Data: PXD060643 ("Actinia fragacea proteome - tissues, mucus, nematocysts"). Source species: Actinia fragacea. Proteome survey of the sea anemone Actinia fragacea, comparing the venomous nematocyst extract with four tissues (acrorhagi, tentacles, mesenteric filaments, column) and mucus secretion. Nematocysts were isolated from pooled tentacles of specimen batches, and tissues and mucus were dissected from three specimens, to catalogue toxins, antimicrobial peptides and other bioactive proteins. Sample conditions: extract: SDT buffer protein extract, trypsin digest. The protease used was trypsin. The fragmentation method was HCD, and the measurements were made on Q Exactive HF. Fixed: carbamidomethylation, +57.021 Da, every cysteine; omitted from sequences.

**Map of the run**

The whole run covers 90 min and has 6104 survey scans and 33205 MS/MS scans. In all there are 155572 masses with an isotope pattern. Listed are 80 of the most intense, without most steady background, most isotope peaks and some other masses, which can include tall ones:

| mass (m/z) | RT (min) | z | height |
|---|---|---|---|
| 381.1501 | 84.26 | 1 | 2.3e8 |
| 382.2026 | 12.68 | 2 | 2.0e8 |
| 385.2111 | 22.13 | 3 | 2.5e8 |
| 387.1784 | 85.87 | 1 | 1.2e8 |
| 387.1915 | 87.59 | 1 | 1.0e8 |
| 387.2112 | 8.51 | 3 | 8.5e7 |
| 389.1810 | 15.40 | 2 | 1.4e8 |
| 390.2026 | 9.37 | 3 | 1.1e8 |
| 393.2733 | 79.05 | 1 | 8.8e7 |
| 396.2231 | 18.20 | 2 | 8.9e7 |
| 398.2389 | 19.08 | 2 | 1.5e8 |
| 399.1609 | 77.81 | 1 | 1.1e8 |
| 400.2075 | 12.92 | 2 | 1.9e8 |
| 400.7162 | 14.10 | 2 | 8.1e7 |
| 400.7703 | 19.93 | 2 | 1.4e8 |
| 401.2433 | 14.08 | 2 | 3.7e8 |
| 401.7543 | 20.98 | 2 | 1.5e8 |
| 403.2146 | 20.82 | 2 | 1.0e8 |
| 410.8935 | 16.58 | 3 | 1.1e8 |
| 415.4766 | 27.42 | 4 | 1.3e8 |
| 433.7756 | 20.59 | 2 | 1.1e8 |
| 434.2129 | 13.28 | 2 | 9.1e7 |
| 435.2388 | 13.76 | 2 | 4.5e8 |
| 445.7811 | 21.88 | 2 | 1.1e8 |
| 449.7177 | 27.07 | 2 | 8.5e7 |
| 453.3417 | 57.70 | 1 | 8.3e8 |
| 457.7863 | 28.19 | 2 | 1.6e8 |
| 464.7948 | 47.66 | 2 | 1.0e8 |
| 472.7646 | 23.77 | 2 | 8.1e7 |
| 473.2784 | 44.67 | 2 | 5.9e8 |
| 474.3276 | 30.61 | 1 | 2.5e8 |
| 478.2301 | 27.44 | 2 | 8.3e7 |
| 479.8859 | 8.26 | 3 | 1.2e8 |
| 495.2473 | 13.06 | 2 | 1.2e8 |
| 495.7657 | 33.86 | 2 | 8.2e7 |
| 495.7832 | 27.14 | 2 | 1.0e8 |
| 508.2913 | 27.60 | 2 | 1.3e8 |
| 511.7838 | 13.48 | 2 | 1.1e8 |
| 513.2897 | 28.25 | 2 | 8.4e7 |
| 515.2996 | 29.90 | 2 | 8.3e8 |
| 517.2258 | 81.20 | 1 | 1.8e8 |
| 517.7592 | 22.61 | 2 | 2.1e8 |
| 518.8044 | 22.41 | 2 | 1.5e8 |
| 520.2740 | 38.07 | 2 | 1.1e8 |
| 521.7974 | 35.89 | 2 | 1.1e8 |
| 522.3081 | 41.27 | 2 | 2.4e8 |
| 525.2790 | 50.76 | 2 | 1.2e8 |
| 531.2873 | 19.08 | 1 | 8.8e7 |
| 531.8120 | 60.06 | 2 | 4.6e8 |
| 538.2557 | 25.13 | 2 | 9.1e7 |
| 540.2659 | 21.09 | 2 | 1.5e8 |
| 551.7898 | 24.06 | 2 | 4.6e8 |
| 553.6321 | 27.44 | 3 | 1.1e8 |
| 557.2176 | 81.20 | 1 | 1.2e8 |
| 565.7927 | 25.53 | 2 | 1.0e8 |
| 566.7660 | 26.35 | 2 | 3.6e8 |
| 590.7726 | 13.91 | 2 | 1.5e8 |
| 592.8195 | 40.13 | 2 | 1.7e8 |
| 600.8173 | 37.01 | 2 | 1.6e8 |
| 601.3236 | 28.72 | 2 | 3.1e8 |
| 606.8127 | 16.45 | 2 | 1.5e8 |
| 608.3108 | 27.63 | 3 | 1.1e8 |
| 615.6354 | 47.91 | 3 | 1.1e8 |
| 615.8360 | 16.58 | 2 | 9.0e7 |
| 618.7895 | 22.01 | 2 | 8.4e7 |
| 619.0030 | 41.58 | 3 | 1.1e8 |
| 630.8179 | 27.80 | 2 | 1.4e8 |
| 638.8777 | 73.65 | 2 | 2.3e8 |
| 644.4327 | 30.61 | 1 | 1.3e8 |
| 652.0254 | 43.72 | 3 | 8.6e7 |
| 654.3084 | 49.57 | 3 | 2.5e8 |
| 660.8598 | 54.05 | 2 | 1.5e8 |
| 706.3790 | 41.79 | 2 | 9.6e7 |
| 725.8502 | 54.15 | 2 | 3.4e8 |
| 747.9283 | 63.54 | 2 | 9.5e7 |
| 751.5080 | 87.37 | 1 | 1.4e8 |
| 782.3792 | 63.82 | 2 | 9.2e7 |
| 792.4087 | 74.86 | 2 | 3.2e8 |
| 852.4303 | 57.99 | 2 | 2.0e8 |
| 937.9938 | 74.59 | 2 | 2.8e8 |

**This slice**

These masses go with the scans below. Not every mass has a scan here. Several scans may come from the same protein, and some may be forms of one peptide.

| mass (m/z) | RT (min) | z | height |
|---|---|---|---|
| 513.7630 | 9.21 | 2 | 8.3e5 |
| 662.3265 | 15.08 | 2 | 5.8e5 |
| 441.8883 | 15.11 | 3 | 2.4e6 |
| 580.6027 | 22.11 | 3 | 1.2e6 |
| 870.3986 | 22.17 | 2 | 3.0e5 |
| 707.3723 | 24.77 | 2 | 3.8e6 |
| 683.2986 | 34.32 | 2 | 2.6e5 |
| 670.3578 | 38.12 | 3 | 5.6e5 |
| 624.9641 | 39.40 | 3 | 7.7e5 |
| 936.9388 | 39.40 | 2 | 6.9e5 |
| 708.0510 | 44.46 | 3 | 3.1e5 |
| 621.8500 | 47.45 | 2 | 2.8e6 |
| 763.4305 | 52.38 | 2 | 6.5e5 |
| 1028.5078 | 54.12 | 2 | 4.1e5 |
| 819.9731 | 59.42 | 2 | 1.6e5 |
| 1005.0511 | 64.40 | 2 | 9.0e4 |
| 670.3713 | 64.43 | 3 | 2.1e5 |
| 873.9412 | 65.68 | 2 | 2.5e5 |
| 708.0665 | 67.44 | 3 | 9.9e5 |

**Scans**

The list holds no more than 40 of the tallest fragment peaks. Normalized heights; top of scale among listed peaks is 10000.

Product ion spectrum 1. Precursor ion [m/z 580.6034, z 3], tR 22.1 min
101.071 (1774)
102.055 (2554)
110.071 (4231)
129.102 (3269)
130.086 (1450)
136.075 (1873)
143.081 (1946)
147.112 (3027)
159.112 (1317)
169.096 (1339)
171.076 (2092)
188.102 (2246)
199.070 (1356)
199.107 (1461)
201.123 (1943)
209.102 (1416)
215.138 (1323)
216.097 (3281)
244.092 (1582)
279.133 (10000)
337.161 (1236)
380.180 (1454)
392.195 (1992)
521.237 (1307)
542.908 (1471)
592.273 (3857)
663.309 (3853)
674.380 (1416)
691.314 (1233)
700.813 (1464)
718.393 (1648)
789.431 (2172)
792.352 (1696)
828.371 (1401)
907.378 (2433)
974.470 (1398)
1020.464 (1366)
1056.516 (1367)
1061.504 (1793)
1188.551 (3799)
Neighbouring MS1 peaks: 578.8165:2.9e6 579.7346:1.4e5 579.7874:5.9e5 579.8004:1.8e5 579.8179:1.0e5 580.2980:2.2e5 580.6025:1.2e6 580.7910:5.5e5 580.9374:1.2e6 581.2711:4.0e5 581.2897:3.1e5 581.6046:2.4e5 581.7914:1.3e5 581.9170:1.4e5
Candidates, best first:
1. NTQAHPAIDEAAENMK: very strong
Ion assignments:
101.071 → imm. Q
102.055 → imm. E
110.071 → imm. H
129.102 → y1-H2O
130.086 → y1-NH3
143.081 → internal AA
147.112 → y1
169.096 → internal PA
188.102 → a2
199.070 → b2-NH3
209.102 → internal AH
216.097 → b2
244.092 → internal EN
337.161 → internal QAH
392.195 → y3
521.237 → y4
592.273 → y5
663.309 → y6
792.352 → y7
907.378 → y8
1020.464 → y9
1188.551 → y11

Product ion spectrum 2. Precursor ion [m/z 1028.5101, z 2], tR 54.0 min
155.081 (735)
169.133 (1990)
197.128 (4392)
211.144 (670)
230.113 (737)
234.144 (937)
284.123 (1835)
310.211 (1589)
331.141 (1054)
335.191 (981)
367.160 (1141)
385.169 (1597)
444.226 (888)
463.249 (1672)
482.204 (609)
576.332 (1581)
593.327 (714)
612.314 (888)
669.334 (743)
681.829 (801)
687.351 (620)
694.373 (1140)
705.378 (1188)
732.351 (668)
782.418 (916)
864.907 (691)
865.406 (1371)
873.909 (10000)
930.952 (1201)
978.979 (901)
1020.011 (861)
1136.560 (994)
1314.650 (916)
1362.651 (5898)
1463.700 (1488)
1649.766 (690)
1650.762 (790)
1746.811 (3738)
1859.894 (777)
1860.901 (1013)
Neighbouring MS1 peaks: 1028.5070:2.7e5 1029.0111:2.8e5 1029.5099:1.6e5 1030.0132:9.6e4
Candidates, best first:
1. VPLPGETPESCALELGATSK: very strong
Ion assignments:
155.081 → internal PG
169.133 → a2
197.128 → b2
211.144 → internal PL
230.113 → internal GAT
234.144 → y2
284.123 → internal PGE
310.211 → b3
335.191 → y3
385.169 → internal PGET
463.249 → y5
576.332 → y6
593.327 → b6
681.829 → y13^2
694.373 → b7
705.378 → y7
732.351 → y14^2
864.907 → y17-H2O^2
865.406 → y17-H2O^2+i
873.909 → y17^2
978.979 → y19^2
1136.560 → y11
1362.651 → y13
1463.700 → y14
1649.766 → y16
1650.762 → y16+i
1746.811 → y17
1859.894 → y18
1860.901 → y18+i

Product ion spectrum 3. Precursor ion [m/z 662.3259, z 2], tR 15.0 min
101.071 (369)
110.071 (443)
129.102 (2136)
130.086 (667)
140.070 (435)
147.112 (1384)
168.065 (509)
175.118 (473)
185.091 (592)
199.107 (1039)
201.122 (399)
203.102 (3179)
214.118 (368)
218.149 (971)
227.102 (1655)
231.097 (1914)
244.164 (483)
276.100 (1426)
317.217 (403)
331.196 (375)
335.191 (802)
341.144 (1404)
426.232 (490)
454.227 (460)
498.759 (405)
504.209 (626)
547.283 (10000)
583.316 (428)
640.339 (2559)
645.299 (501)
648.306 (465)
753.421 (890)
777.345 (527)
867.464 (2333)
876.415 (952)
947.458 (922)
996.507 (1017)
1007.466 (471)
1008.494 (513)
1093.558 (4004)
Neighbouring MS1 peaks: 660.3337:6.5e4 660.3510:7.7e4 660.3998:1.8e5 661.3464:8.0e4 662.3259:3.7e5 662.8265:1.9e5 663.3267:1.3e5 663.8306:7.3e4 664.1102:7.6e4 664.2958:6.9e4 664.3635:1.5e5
Candidates, best first:
1. TEPENIGHEVAK: very strong
Ion assignments:
110.071 → imm. H
129.102 → y1-H2O
130.086 → y1-NH3
147.112 → y1
199.107 → internal EP-CO
201.122 → y2-NH3
203.102 → a2
218.149 → y2
227.102 → internal EP
231.097 → b2
317.217 → y3
341.144 → internal PEN
454.227 → internal PENI
498.759 → y9^2
547.283 → y10^2
583.316 → y5
640.339 → y6
648.306 → internal PENIGH
753.421 → y7
867.464 → y8
996.507 → y9
1093.558 → y10

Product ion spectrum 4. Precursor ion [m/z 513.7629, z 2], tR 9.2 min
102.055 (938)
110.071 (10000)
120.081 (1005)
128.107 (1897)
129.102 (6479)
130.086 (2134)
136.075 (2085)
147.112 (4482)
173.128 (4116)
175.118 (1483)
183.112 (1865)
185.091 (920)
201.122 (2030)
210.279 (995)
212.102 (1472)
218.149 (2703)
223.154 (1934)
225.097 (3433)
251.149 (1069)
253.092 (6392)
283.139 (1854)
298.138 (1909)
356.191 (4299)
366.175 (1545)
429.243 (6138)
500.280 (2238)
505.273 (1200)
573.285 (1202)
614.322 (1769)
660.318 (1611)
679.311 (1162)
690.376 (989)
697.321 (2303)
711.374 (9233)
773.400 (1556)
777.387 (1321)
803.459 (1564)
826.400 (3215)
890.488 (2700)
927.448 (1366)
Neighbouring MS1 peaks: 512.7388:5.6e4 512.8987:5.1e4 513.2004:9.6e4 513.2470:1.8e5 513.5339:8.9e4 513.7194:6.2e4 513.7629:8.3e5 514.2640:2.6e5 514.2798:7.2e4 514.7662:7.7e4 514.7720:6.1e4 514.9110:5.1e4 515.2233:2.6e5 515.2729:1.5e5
Candidates, best first:
1. VTDPNAPNAK: very strong
Ion assignments:
129.102 → y1-H2O
130.086 → y1-NH3
147.112 → y1
173.128 → a2
183.112 → b2-H2O
201.122 → b2
212.102 → internal PN
218.149 → y2
283.139 → internal PNA
298.138 → b3-H2O
356.191 → y7^2
429.243 → y4
500.280 → y5
614.322 → y6
711.374 → y7
826.400 → y8
927.448 → y9

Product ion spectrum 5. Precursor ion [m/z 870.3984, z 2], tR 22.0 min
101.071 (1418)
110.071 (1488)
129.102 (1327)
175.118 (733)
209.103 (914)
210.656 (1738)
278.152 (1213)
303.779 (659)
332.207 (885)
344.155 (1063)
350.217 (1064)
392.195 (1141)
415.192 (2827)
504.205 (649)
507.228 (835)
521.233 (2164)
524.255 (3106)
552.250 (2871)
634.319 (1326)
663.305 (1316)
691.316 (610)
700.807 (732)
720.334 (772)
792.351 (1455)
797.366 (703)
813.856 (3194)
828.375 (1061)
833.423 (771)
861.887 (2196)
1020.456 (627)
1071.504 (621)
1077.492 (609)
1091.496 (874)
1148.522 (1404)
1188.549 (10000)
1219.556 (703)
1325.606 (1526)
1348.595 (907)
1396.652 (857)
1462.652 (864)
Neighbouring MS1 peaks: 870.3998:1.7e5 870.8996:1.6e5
The same neutral mass as scan 1, at another charge and at about the same time. Recurring here: scan 1's y3, y4, y6, y7, y9 and y11.
Candidates, best first:
1. NTQAHPAIDEAAENMK: very strong
Ion assignments:
101.071 → imm. Q
110.071 → imm. H
129.102 → y1-H2O
209.103 → internal AH
278.152 → y2
344.155 → b3
392.195 → y3
415.192 → b4
504.205 → y4-NH3
521.233 → y4
524.255 → a5
552.250 → b5
663.305 → y6
720.334 → b7
792.351 → y7
833.423 → b8
861.887 → p-NH3^2
1020.456 → y9
1077.492 → b10
1091.496 → y10
1148.522 → b11
1188.549 → y11
1219.556 → b12
1325.606 → y12
1348.595 → b13
1396.652 → y13
1462.652 → b14

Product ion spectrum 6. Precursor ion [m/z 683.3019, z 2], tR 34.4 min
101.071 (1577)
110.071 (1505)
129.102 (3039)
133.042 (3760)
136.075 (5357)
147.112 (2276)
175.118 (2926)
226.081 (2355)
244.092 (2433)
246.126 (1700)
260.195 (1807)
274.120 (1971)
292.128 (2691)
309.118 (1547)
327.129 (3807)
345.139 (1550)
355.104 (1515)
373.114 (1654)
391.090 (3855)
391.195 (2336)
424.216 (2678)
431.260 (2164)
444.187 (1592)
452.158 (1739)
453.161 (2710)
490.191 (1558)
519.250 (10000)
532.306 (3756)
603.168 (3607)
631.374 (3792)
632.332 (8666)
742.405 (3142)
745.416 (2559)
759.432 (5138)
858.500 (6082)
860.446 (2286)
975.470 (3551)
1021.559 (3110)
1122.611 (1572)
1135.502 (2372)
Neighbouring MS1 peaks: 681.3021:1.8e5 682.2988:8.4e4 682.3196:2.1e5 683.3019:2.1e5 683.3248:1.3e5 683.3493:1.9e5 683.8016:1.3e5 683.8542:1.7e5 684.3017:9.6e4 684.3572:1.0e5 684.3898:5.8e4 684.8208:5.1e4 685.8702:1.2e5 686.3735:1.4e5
Candidates, best first:
1. ETCDDILGATDR: very strong
Ion assignments:
133.042 → imm. C(cam)
175.118 → y1
345.139 → internal GATD
373.114 → b3-H2O
391.090 → internal CDD
391.195 → y3
519.250 → y5
603.168 → b5-H2O
632.332 → y6
745.416 → y7
860.446 → y8
975.470 → y9
1135.502 → y10

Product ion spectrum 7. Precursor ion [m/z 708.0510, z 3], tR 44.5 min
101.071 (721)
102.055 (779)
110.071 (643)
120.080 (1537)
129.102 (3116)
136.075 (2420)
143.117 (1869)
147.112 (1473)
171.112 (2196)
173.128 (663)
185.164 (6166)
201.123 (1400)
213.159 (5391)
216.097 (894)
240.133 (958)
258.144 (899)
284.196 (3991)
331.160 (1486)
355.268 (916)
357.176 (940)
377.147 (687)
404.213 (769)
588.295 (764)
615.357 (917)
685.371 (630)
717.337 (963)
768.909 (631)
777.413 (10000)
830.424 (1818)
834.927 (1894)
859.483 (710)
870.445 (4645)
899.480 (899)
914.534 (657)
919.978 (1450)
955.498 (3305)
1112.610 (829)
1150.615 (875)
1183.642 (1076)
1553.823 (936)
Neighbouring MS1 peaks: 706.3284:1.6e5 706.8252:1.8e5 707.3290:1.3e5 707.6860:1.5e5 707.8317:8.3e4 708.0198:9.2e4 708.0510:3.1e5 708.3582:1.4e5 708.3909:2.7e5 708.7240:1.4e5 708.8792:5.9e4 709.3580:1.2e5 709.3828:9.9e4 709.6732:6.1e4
Candidates, best first:
1. LVAVADPSSVAGRPGLIDQEK: very strong
Ion assignments:
101.071 → imm. Q
102.055 → imm. E
129.102 → y1-H2O
143.117 → internal VA-CO
147.112 → y1
171.112 → internal VA
185.164 → a2
213.159 → b2
258.144 → y2-H2O
284.196 → b3
357.176 → internal IDQ
404.213 → y3
685.371 → y13^2
768.909 → y15-NH3^2
777.413 → y15^2
834.927 → y16^2
870.445 → y17^2
899.480 → y8
919.978 → y18^2
955.498 → y19^2
1112.610 → y10
1183.642 → y11
1553.823 → y15

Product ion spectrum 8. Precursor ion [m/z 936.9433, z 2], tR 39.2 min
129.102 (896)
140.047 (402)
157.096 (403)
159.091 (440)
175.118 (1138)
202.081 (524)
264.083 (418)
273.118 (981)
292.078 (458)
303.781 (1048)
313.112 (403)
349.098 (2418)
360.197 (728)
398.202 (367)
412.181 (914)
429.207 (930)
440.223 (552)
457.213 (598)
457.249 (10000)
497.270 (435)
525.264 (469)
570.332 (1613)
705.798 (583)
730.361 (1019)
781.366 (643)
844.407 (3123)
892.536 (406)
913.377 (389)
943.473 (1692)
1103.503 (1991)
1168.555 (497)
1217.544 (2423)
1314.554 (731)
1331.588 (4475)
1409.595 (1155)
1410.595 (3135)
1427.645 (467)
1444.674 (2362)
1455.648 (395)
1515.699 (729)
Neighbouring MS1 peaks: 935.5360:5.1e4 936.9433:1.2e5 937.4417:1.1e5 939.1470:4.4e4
Candidates, best first:
1. GVSNALNNCVNCLPGQR: very strong
Ion assignments:
129.102 → a2
157.096 → b2
175.118 → y1
202.081 → internal SN
273.118 → internal SNA
360.197 → y3
412.181 → b5-NH3
429.207 → b5
440.223 → y4-NH3
457.249 → y4
525.264 → b6-NH3
570.332 → y5
730.361 → y6
844.407 → y7
913.377 → b9-NH3
943.473 → y8
1103.503 → y9
1217.544 → y10
1314.554 → y11-NH3
1331.588 → y11
1427.645 → y12-NH3
1444.674 → y12
1515.699 → y13

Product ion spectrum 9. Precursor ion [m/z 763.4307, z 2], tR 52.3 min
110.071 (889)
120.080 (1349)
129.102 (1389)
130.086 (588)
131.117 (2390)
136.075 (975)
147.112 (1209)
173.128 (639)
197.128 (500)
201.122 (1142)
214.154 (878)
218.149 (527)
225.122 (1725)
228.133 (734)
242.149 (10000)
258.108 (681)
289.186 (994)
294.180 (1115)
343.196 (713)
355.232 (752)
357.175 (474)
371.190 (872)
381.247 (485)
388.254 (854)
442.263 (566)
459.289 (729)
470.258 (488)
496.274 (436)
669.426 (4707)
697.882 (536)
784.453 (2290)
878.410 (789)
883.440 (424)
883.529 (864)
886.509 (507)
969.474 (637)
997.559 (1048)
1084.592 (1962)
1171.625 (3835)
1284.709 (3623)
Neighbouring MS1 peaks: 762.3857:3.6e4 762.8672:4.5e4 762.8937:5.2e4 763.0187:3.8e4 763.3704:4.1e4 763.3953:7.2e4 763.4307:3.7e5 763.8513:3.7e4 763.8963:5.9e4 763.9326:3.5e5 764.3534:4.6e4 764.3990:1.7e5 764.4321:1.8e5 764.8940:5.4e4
Candidates, best first:
1. IQISSNVDPLAVAAK: very strong
Ion assignments:
129.102 → y1-H2O
130.086 → y1-NH3
147.112 → y1
201.122 → y2-NH3
214.154 → a2
218.149 → y2
225.122 → b2-NH3
242.149 → b2
289.186 → y3
355.232 → b3
381.247 → internal PLAV
388.254 → y4
442.263 → b4
459.289 → y5
669.426 → y7
697.882 → y14-H2O^2
784.453 → y8
997.559 → y10
1084.592 → y11
1171.625 → y12
1284.709 → y13

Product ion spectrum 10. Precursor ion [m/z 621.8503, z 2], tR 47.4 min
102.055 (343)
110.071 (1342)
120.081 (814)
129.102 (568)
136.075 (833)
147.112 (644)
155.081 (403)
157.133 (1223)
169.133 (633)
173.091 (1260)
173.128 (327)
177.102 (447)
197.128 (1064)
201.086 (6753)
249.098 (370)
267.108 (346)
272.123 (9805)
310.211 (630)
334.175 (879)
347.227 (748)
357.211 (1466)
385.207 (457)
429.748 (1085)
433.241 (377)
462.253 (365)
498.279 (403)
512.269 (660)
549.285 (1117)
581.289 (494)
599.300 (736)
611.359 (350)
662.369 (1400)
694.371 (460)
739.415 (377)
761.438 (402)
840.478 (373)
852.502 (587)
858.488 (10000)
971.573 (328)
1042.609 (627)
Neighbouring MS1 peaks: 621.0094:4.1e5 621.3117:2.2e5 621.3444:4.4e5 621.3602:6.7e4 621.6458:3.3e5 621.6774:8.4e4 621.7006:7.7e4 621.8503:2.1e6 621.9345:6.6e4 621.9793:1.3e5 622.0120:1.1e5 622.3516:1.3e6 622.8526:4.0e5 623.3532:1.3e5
Candidates, best first:
1. AEAIPVISDSIK: very strong
Ion assignments:
102.055 → imm. E
129.102 → y1-H2O
147.112 → y1
169.133 → internal PV-CO
173.091 → a2
197.128 → internal PV
201.086 → b2
272.123 → b3
310.211 → internal IPV
347.227 → y3
357.211 → a4
385.207 → b4
429.748 → y8^2
462.253 → y4
512.269 → internal PVISD
549.285 → y5
599.300 → internal PVISDS
662.369 → y6
761.438 → y7
840.478 → y8-H2O
858.488 → y8
971.573 → y9
1042.609 → y10

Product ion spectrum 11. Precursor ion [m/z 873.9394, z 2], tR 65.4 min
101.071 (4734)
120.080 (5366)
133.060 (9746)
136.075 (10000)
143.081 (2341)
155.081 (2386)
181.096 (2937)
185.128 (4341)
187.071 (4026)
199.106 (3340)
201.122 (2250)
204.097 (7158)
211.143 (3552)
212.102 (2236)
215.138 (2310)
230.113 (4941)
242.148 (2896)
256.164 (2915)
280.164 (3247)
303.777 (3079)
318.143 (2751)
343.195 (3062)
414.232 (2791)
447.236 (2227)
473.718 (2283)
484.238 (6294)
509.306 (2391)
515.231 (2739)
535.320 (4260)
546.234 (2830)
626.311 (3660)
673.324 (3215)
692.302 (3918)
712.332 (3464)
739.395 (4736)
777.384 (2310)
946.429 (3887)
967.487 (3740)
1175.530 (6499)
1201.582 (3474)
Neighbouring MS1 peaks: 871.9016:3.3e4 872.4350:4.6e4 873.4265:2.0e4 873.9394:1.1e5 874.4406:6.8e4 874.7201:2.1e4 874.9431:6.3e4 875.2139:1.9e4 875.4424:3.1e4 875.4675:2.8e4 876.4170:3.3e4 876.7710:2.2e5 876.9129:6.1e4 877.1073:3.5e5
Candidates, best first:
1. AALPTVGEPMYATQLAN: strong
Ion assignments:
101.071 → imm. Q
133.060 → y1
136.075 → imm. Y
143.081 → b2
187.071 → y2-NH3
204.097 → y2
256.164 → b3
343.195 → internal TQL
414.232 → internal ATQL
484.238 → internal PTVGE
535.320 → b6-H2O
692.302 → internal PMYATQ
739.395 → b8
967.487 → b10
1201.582 → b12

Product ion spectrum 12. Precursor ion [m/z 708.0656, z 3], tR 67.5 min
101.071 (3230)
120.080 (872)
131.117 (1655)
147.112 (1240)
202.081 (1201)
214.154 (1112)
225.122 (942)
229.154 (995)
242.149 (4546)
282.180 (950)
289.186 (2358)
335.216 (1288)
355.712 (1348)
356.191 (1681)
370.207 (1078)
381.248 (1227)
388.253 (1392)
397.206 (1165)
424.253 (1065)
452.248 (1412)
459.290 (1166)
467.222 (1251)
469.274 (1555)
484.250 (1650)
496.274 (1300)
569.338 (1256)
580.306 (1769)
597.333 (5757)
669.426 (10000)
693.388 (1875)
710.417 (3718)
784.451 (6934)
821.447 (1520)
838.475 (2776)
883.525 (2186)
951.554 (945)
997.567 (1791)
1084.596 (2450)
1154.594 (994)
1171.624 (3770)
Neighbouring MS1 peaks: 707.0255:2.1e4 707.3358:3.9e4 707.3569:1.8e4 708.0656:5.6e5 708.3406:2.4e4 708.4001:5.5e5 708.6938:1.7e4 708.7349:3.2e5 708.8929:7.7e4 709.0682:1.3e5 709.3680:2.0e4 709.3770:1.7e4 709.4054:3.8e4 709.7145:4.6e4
Relative to scan 9, this peptide measures about 596.33 Da heavier. Shared peaks include that scan's y3, y4, y5, y7, y8, y10, y11 and y12. Shifted by that mass: scan 9's b3 to 951.554 (b8 here).
Candidates, best first:
1. LQQNLIQISSNVDPLAVAAK: very strong
Ion assignments:
101.071 → imm. Q
147.112 → y1
202.081 → internal SN
214.154 → a2
225.122 → b2-NH3
242.149 → b2
282.180 → internal PLA
289.186 → y3
335.216 → y7^2
356.191 → internal QNL
370.207 → b3
381.248 → internal PLAV
388.253 → y4
397.206 → internal DPLA
459.290 → y5
467.222 → b4-NH3
469.274 → internal QNLI
484.250 → b4
569.338 → a5
580.306 → b5-NH3
597.333 → b5
669.426 → y7
693.388 → b6-NH3
710.417 → b6
784.451 → y8
821.447 → b7-NH3
838.475 → b7
883.525 → y9
951.554 → b8
997.567 → y10
1084.596 → y11
1154.594 → y12-NH3
1171.624 → y12

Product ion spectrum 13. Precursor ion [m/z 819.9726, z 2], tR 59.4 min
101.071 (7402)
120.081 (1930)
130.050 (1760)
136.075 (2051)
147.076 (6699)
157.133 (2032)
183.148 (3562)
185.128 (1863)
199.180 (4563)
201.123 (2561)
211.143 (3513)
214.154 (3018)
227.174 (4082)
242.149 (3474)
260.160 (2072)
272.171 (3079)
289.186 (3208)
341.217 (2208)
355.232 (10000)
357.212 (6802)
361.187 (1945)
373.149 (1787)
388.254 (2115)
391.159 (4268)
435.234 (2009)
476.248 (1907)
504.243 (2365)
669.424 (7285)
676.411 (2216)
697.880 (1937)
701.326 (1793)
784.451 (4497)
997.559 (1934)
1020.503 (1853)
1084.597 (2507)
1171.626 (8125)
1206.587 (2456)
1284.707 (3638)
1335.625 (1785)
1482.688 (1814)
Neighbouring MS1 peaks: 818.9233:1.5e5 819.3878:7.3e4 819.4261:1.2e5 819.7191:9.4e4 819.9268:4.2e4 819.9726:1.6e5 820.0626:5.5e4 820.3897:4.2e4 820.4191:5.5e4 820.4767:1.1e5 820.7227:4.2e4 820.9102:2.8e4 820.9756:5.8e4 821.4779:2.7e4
Against scan 9, this peptide measures about 113.08 Da heavier. Shared peaks include that scan's y3, y4, y7, y8, y10, y11, y12 and y13. Moved by the same mass: that scan's b2 to 355.232 (b3 here).
Candidates, best first:
1. LIQISSNVDPLAVAAK: very strong
Ion assignments:
101.071 → imm. Q
157.133 → internal LA-CO
183.148 → internal PL-CO
185.128 → internal LA
199.180 → a2
201.123 → y2-NH3
211.143 → internal PL
214.154 → internal IQ-CO
227.174 → b2
242.149 → internal IQ
289.186 → y3
355.232 → b3
388.254 → y4
669.424 → y7
697.880 → y14-H2O^2
784.451 → y8
997.559 → y10
1084.597 → y11
1171.626 → y12
1284.707 → y13

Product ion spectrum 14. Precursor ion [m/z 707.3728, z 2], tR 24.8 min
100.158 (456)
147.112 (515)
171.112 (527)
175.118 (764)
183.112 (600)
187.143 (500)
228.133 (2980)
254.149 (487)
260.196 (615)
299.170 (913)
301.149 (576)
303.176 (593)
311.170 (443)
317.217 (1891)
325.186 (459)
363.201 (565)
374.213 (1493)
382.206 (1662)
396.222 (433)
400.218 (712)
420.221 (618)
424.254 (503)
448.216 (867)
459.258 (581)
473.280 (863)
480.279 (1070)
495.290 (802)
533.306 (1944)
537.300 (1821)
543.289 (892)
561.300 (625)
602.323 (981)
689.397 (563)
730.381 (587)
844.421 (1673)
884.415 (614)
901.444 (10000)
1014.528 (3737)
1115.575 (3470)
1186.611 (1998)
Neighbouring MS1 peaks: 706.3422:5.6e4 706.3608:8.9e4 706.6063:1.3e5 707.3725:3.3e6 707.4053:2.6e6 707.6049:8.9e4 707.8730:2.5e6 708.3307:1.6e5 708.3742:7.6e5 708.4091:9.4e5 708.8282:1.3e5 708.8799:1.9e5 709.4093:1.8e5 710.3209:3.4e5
Candidates, best first:
1. GAVATIGNQEVAQR: very strong
Ion assignments:
171.112 → internal AV
175.118 → y1
228.133 → b3
299.170 → b4
303.176 → y2
374.213 → y3
382.206 → b5-H2O
400.218 → b5
473.280 → y4
495.290 → b6-H2O
602.323 → y5
730.381 → y6
844.421 → y7
884.415 → y8-NH3
901.444 → y8
1014.528 → y9
1115.575 → y10
1186.611 → y11

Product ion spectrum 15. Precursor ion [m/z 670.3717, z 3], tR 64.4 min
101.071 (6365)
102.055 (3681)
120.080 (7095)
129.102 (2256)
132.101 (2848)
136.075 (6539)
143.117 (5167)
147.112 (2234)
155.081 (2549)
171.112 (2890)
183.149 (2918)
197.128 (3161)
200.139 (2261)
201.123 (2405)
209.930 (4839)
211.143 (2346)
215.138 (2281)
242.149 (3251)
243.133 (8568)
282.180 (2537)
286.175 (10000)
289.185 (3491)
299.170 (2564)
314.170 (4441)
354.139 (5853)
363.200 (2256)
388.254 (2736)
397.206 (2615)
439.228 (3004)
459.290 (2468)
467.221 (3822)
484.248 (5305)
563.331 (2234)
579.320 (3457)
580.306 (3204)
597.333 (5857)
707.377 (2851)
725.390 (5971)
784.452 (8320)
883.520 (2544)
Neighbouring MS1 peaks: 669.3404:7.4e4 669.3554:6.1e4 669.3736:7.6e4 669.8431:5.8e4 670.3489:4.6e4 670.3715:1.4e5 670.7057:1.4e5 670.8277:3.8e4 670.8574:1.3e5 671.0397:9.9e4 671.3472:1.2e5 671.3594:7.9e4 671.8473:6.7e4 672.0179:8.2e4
Relative to scan 12, this peptide measures about 113.08 Da lighter. Recurring here: that scan's y1, y3, y4, y5, y8 and y9. Shifted by that mass: scan 12's b5 to 484.248 (b4 here), b6 to 597.333 (b5 here), b7 to 725.390 (b6 here).
Candidates, best first:
1. QQNLIQISSNVDPLAVAAK: very strong
Ion assignments:
101.071 → a1
129.102 → y1-H2O
143.117 → internal AV-CO
147.112 → y1
171.112 → internal AV
183.149 → internal PL-CO
200.139 → y2-H2O
201.123 → y2-NH3
211.143 → internal PL
242.149 → internal IQ
282.180 → internal PLA
289.185 → y3
354.139 → b3-NH3
388.254 → y4
397.206 → internal DPLA
459.290 → y5
467.221 → b4-NH3
484.248 → b4
579.320 → b5-H2O
580.306 → b5-NH3
597.333 → b5
707.377 → b6-H2O
725.390 → b6
784.452 → y8
883.520 → y9

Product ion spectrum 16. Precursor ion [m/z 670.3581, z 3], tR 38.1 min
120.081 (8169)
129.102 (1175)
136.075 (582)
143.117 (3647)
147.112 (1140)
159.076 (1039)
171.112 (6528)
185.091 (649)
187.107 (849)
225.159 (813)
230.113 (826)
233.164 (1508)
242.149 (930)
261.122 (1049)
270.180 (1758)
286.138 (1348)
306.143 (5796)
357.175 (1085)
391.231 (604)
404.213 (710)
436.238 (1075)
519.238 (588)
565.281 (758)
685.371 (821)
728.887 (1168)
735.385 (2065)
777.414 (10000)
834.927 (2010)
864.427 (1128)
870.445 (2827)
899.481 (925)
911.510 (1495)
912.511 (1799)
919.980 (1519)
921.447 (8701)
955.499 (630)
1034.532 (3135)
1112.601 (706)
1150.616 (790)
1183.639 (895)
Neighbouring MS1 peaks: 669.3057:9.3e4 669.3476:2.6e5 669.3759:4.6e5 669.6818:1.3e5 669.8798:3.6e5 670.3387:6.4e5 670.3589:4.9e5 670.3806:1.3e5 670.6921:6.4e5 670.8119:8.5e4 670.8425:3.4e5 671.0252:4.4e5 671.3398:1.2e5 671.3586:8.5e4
Relative to scan 7, the neutral mass is about 113.08 Da lighter. Recurring here: that scan's y10, y11, y13^2, y15^2, y16^2, y17^2, y18^2 and y19^2. Moved by the same mass: that scan's b3 to 171.112 (b2 here).
Candidates, best first:
1. VAVADPSSVAGRPGLIDQEK: very strong
Ion assignments:
129.102 → y1-H2O
143.117 → a2
147.112 → y1
171.112 → b2
185.091 → internal PS
187.107 → internal SV
242.149 → internal AVA
270.180 → b3
286.138 → internal VAD
357.175 → internal IDQ
404.213 → y3
519.238 → y4
685.371 → y13^2
728.887 → y14^2
777.414 → y15^2
834.927 → y16^2
870.445 → y17^2
899.481 → y8
919.980 → y18^2
955.499 → y19^2
1112.601 → y10
1183.639 → y11

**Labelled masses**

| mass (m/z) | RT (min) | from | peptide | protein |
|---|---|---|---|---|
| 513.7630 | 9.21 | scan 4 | VTDPNAPNAK | Talin-2-like (A0A6P8IU60) |
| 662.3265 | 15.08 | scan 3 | TEPENIGHEVAK | Talin-2-like (A0A6P8IU60) |
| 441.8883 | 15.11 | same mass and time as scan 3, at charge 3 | TEPENIGHEVAK | Talin-2-like (A0A6P8IU60) |
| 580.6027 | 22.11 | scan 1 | NTQAHPAIDEAAENMK | Talin-2-like (A0A6P8IU60) |
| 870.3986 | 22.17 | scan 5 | NTQAHPAIDEAAENMK | Talin-2-like (A0A6P8IU60) |
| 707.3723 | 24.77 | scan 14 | GAVATIGNQEVAQR | Talin-2-like (A0A6P8IU60) |
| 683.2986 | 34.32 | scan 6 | ETCDDILGATDR | Talin-2-like (A0A6P8IU60) |
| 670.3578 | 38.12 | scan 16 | VAVADPSSVAGRPGLIDQEK | Talin-2-like (A0A6P8IU60) |
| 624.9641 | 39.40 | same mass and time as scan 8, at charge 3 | GVSNALNNCVNCLPGQR | Talin-2-like (A0A6P8IU60) |
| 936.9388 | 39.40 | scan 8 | GVSNALNNCVNCLPGQR | Talin-2-like (A0A6P8IU60) |
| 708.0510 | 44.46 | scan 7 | LVAVADPSSVAGRPGLIDQEK | Talin-2-like (A0A6P8IU60) |
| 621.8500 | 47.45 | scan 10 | AEAIPVISDSIK | Talin-2-like (A0A6P8IU60) |
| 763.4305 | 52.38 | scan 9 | IQISSNVDPLAVAAK | Talin-2-like (A0A6P8IU60) |
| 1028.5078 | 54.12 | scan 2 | VPLPGETPESCALELGATSK | Talin-2-like (A0A6P8IU60) |
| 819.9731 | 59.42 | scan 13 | LIQISSNVDPLAVAAK | Talin-2-like (A0A6P8IU60) |
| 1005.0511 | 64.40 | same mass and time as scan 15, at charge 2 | QQNLIQISSNVDPLAVAAK | Talin-2-like (A0A6P8IU60) |
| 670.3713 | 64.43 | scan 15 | QQNLIQISSNVDPLAVAAK | Talin-2-like (A0A6P8IU60) |
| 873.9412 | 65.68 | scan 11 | AALPTVGEPMYATQLAN | Talin-2-like (A0A6P8IU60) |
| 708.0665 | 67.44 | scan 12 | LQQNLIQISSNVDPLAVAAK | Talin-2-like (A0A6P8IU60) |

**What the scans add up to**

- Scans 1, 2, 3, 4, 5, 6, 7, 8, 9, 10, 11, 12, 13, 14, 15 and 16: 15 peptides of Talin-2-like (LOC116304195, A0A6P8IU60, Actinia tenebrosa). These scans cover residues 822-833, 1027-1043, 1098-1117, 1212-1228, 1344-1353, 1425-1436, 1467-1487, 1723-1754, 1809-1824 and 1929-1942 of its 2562 residues.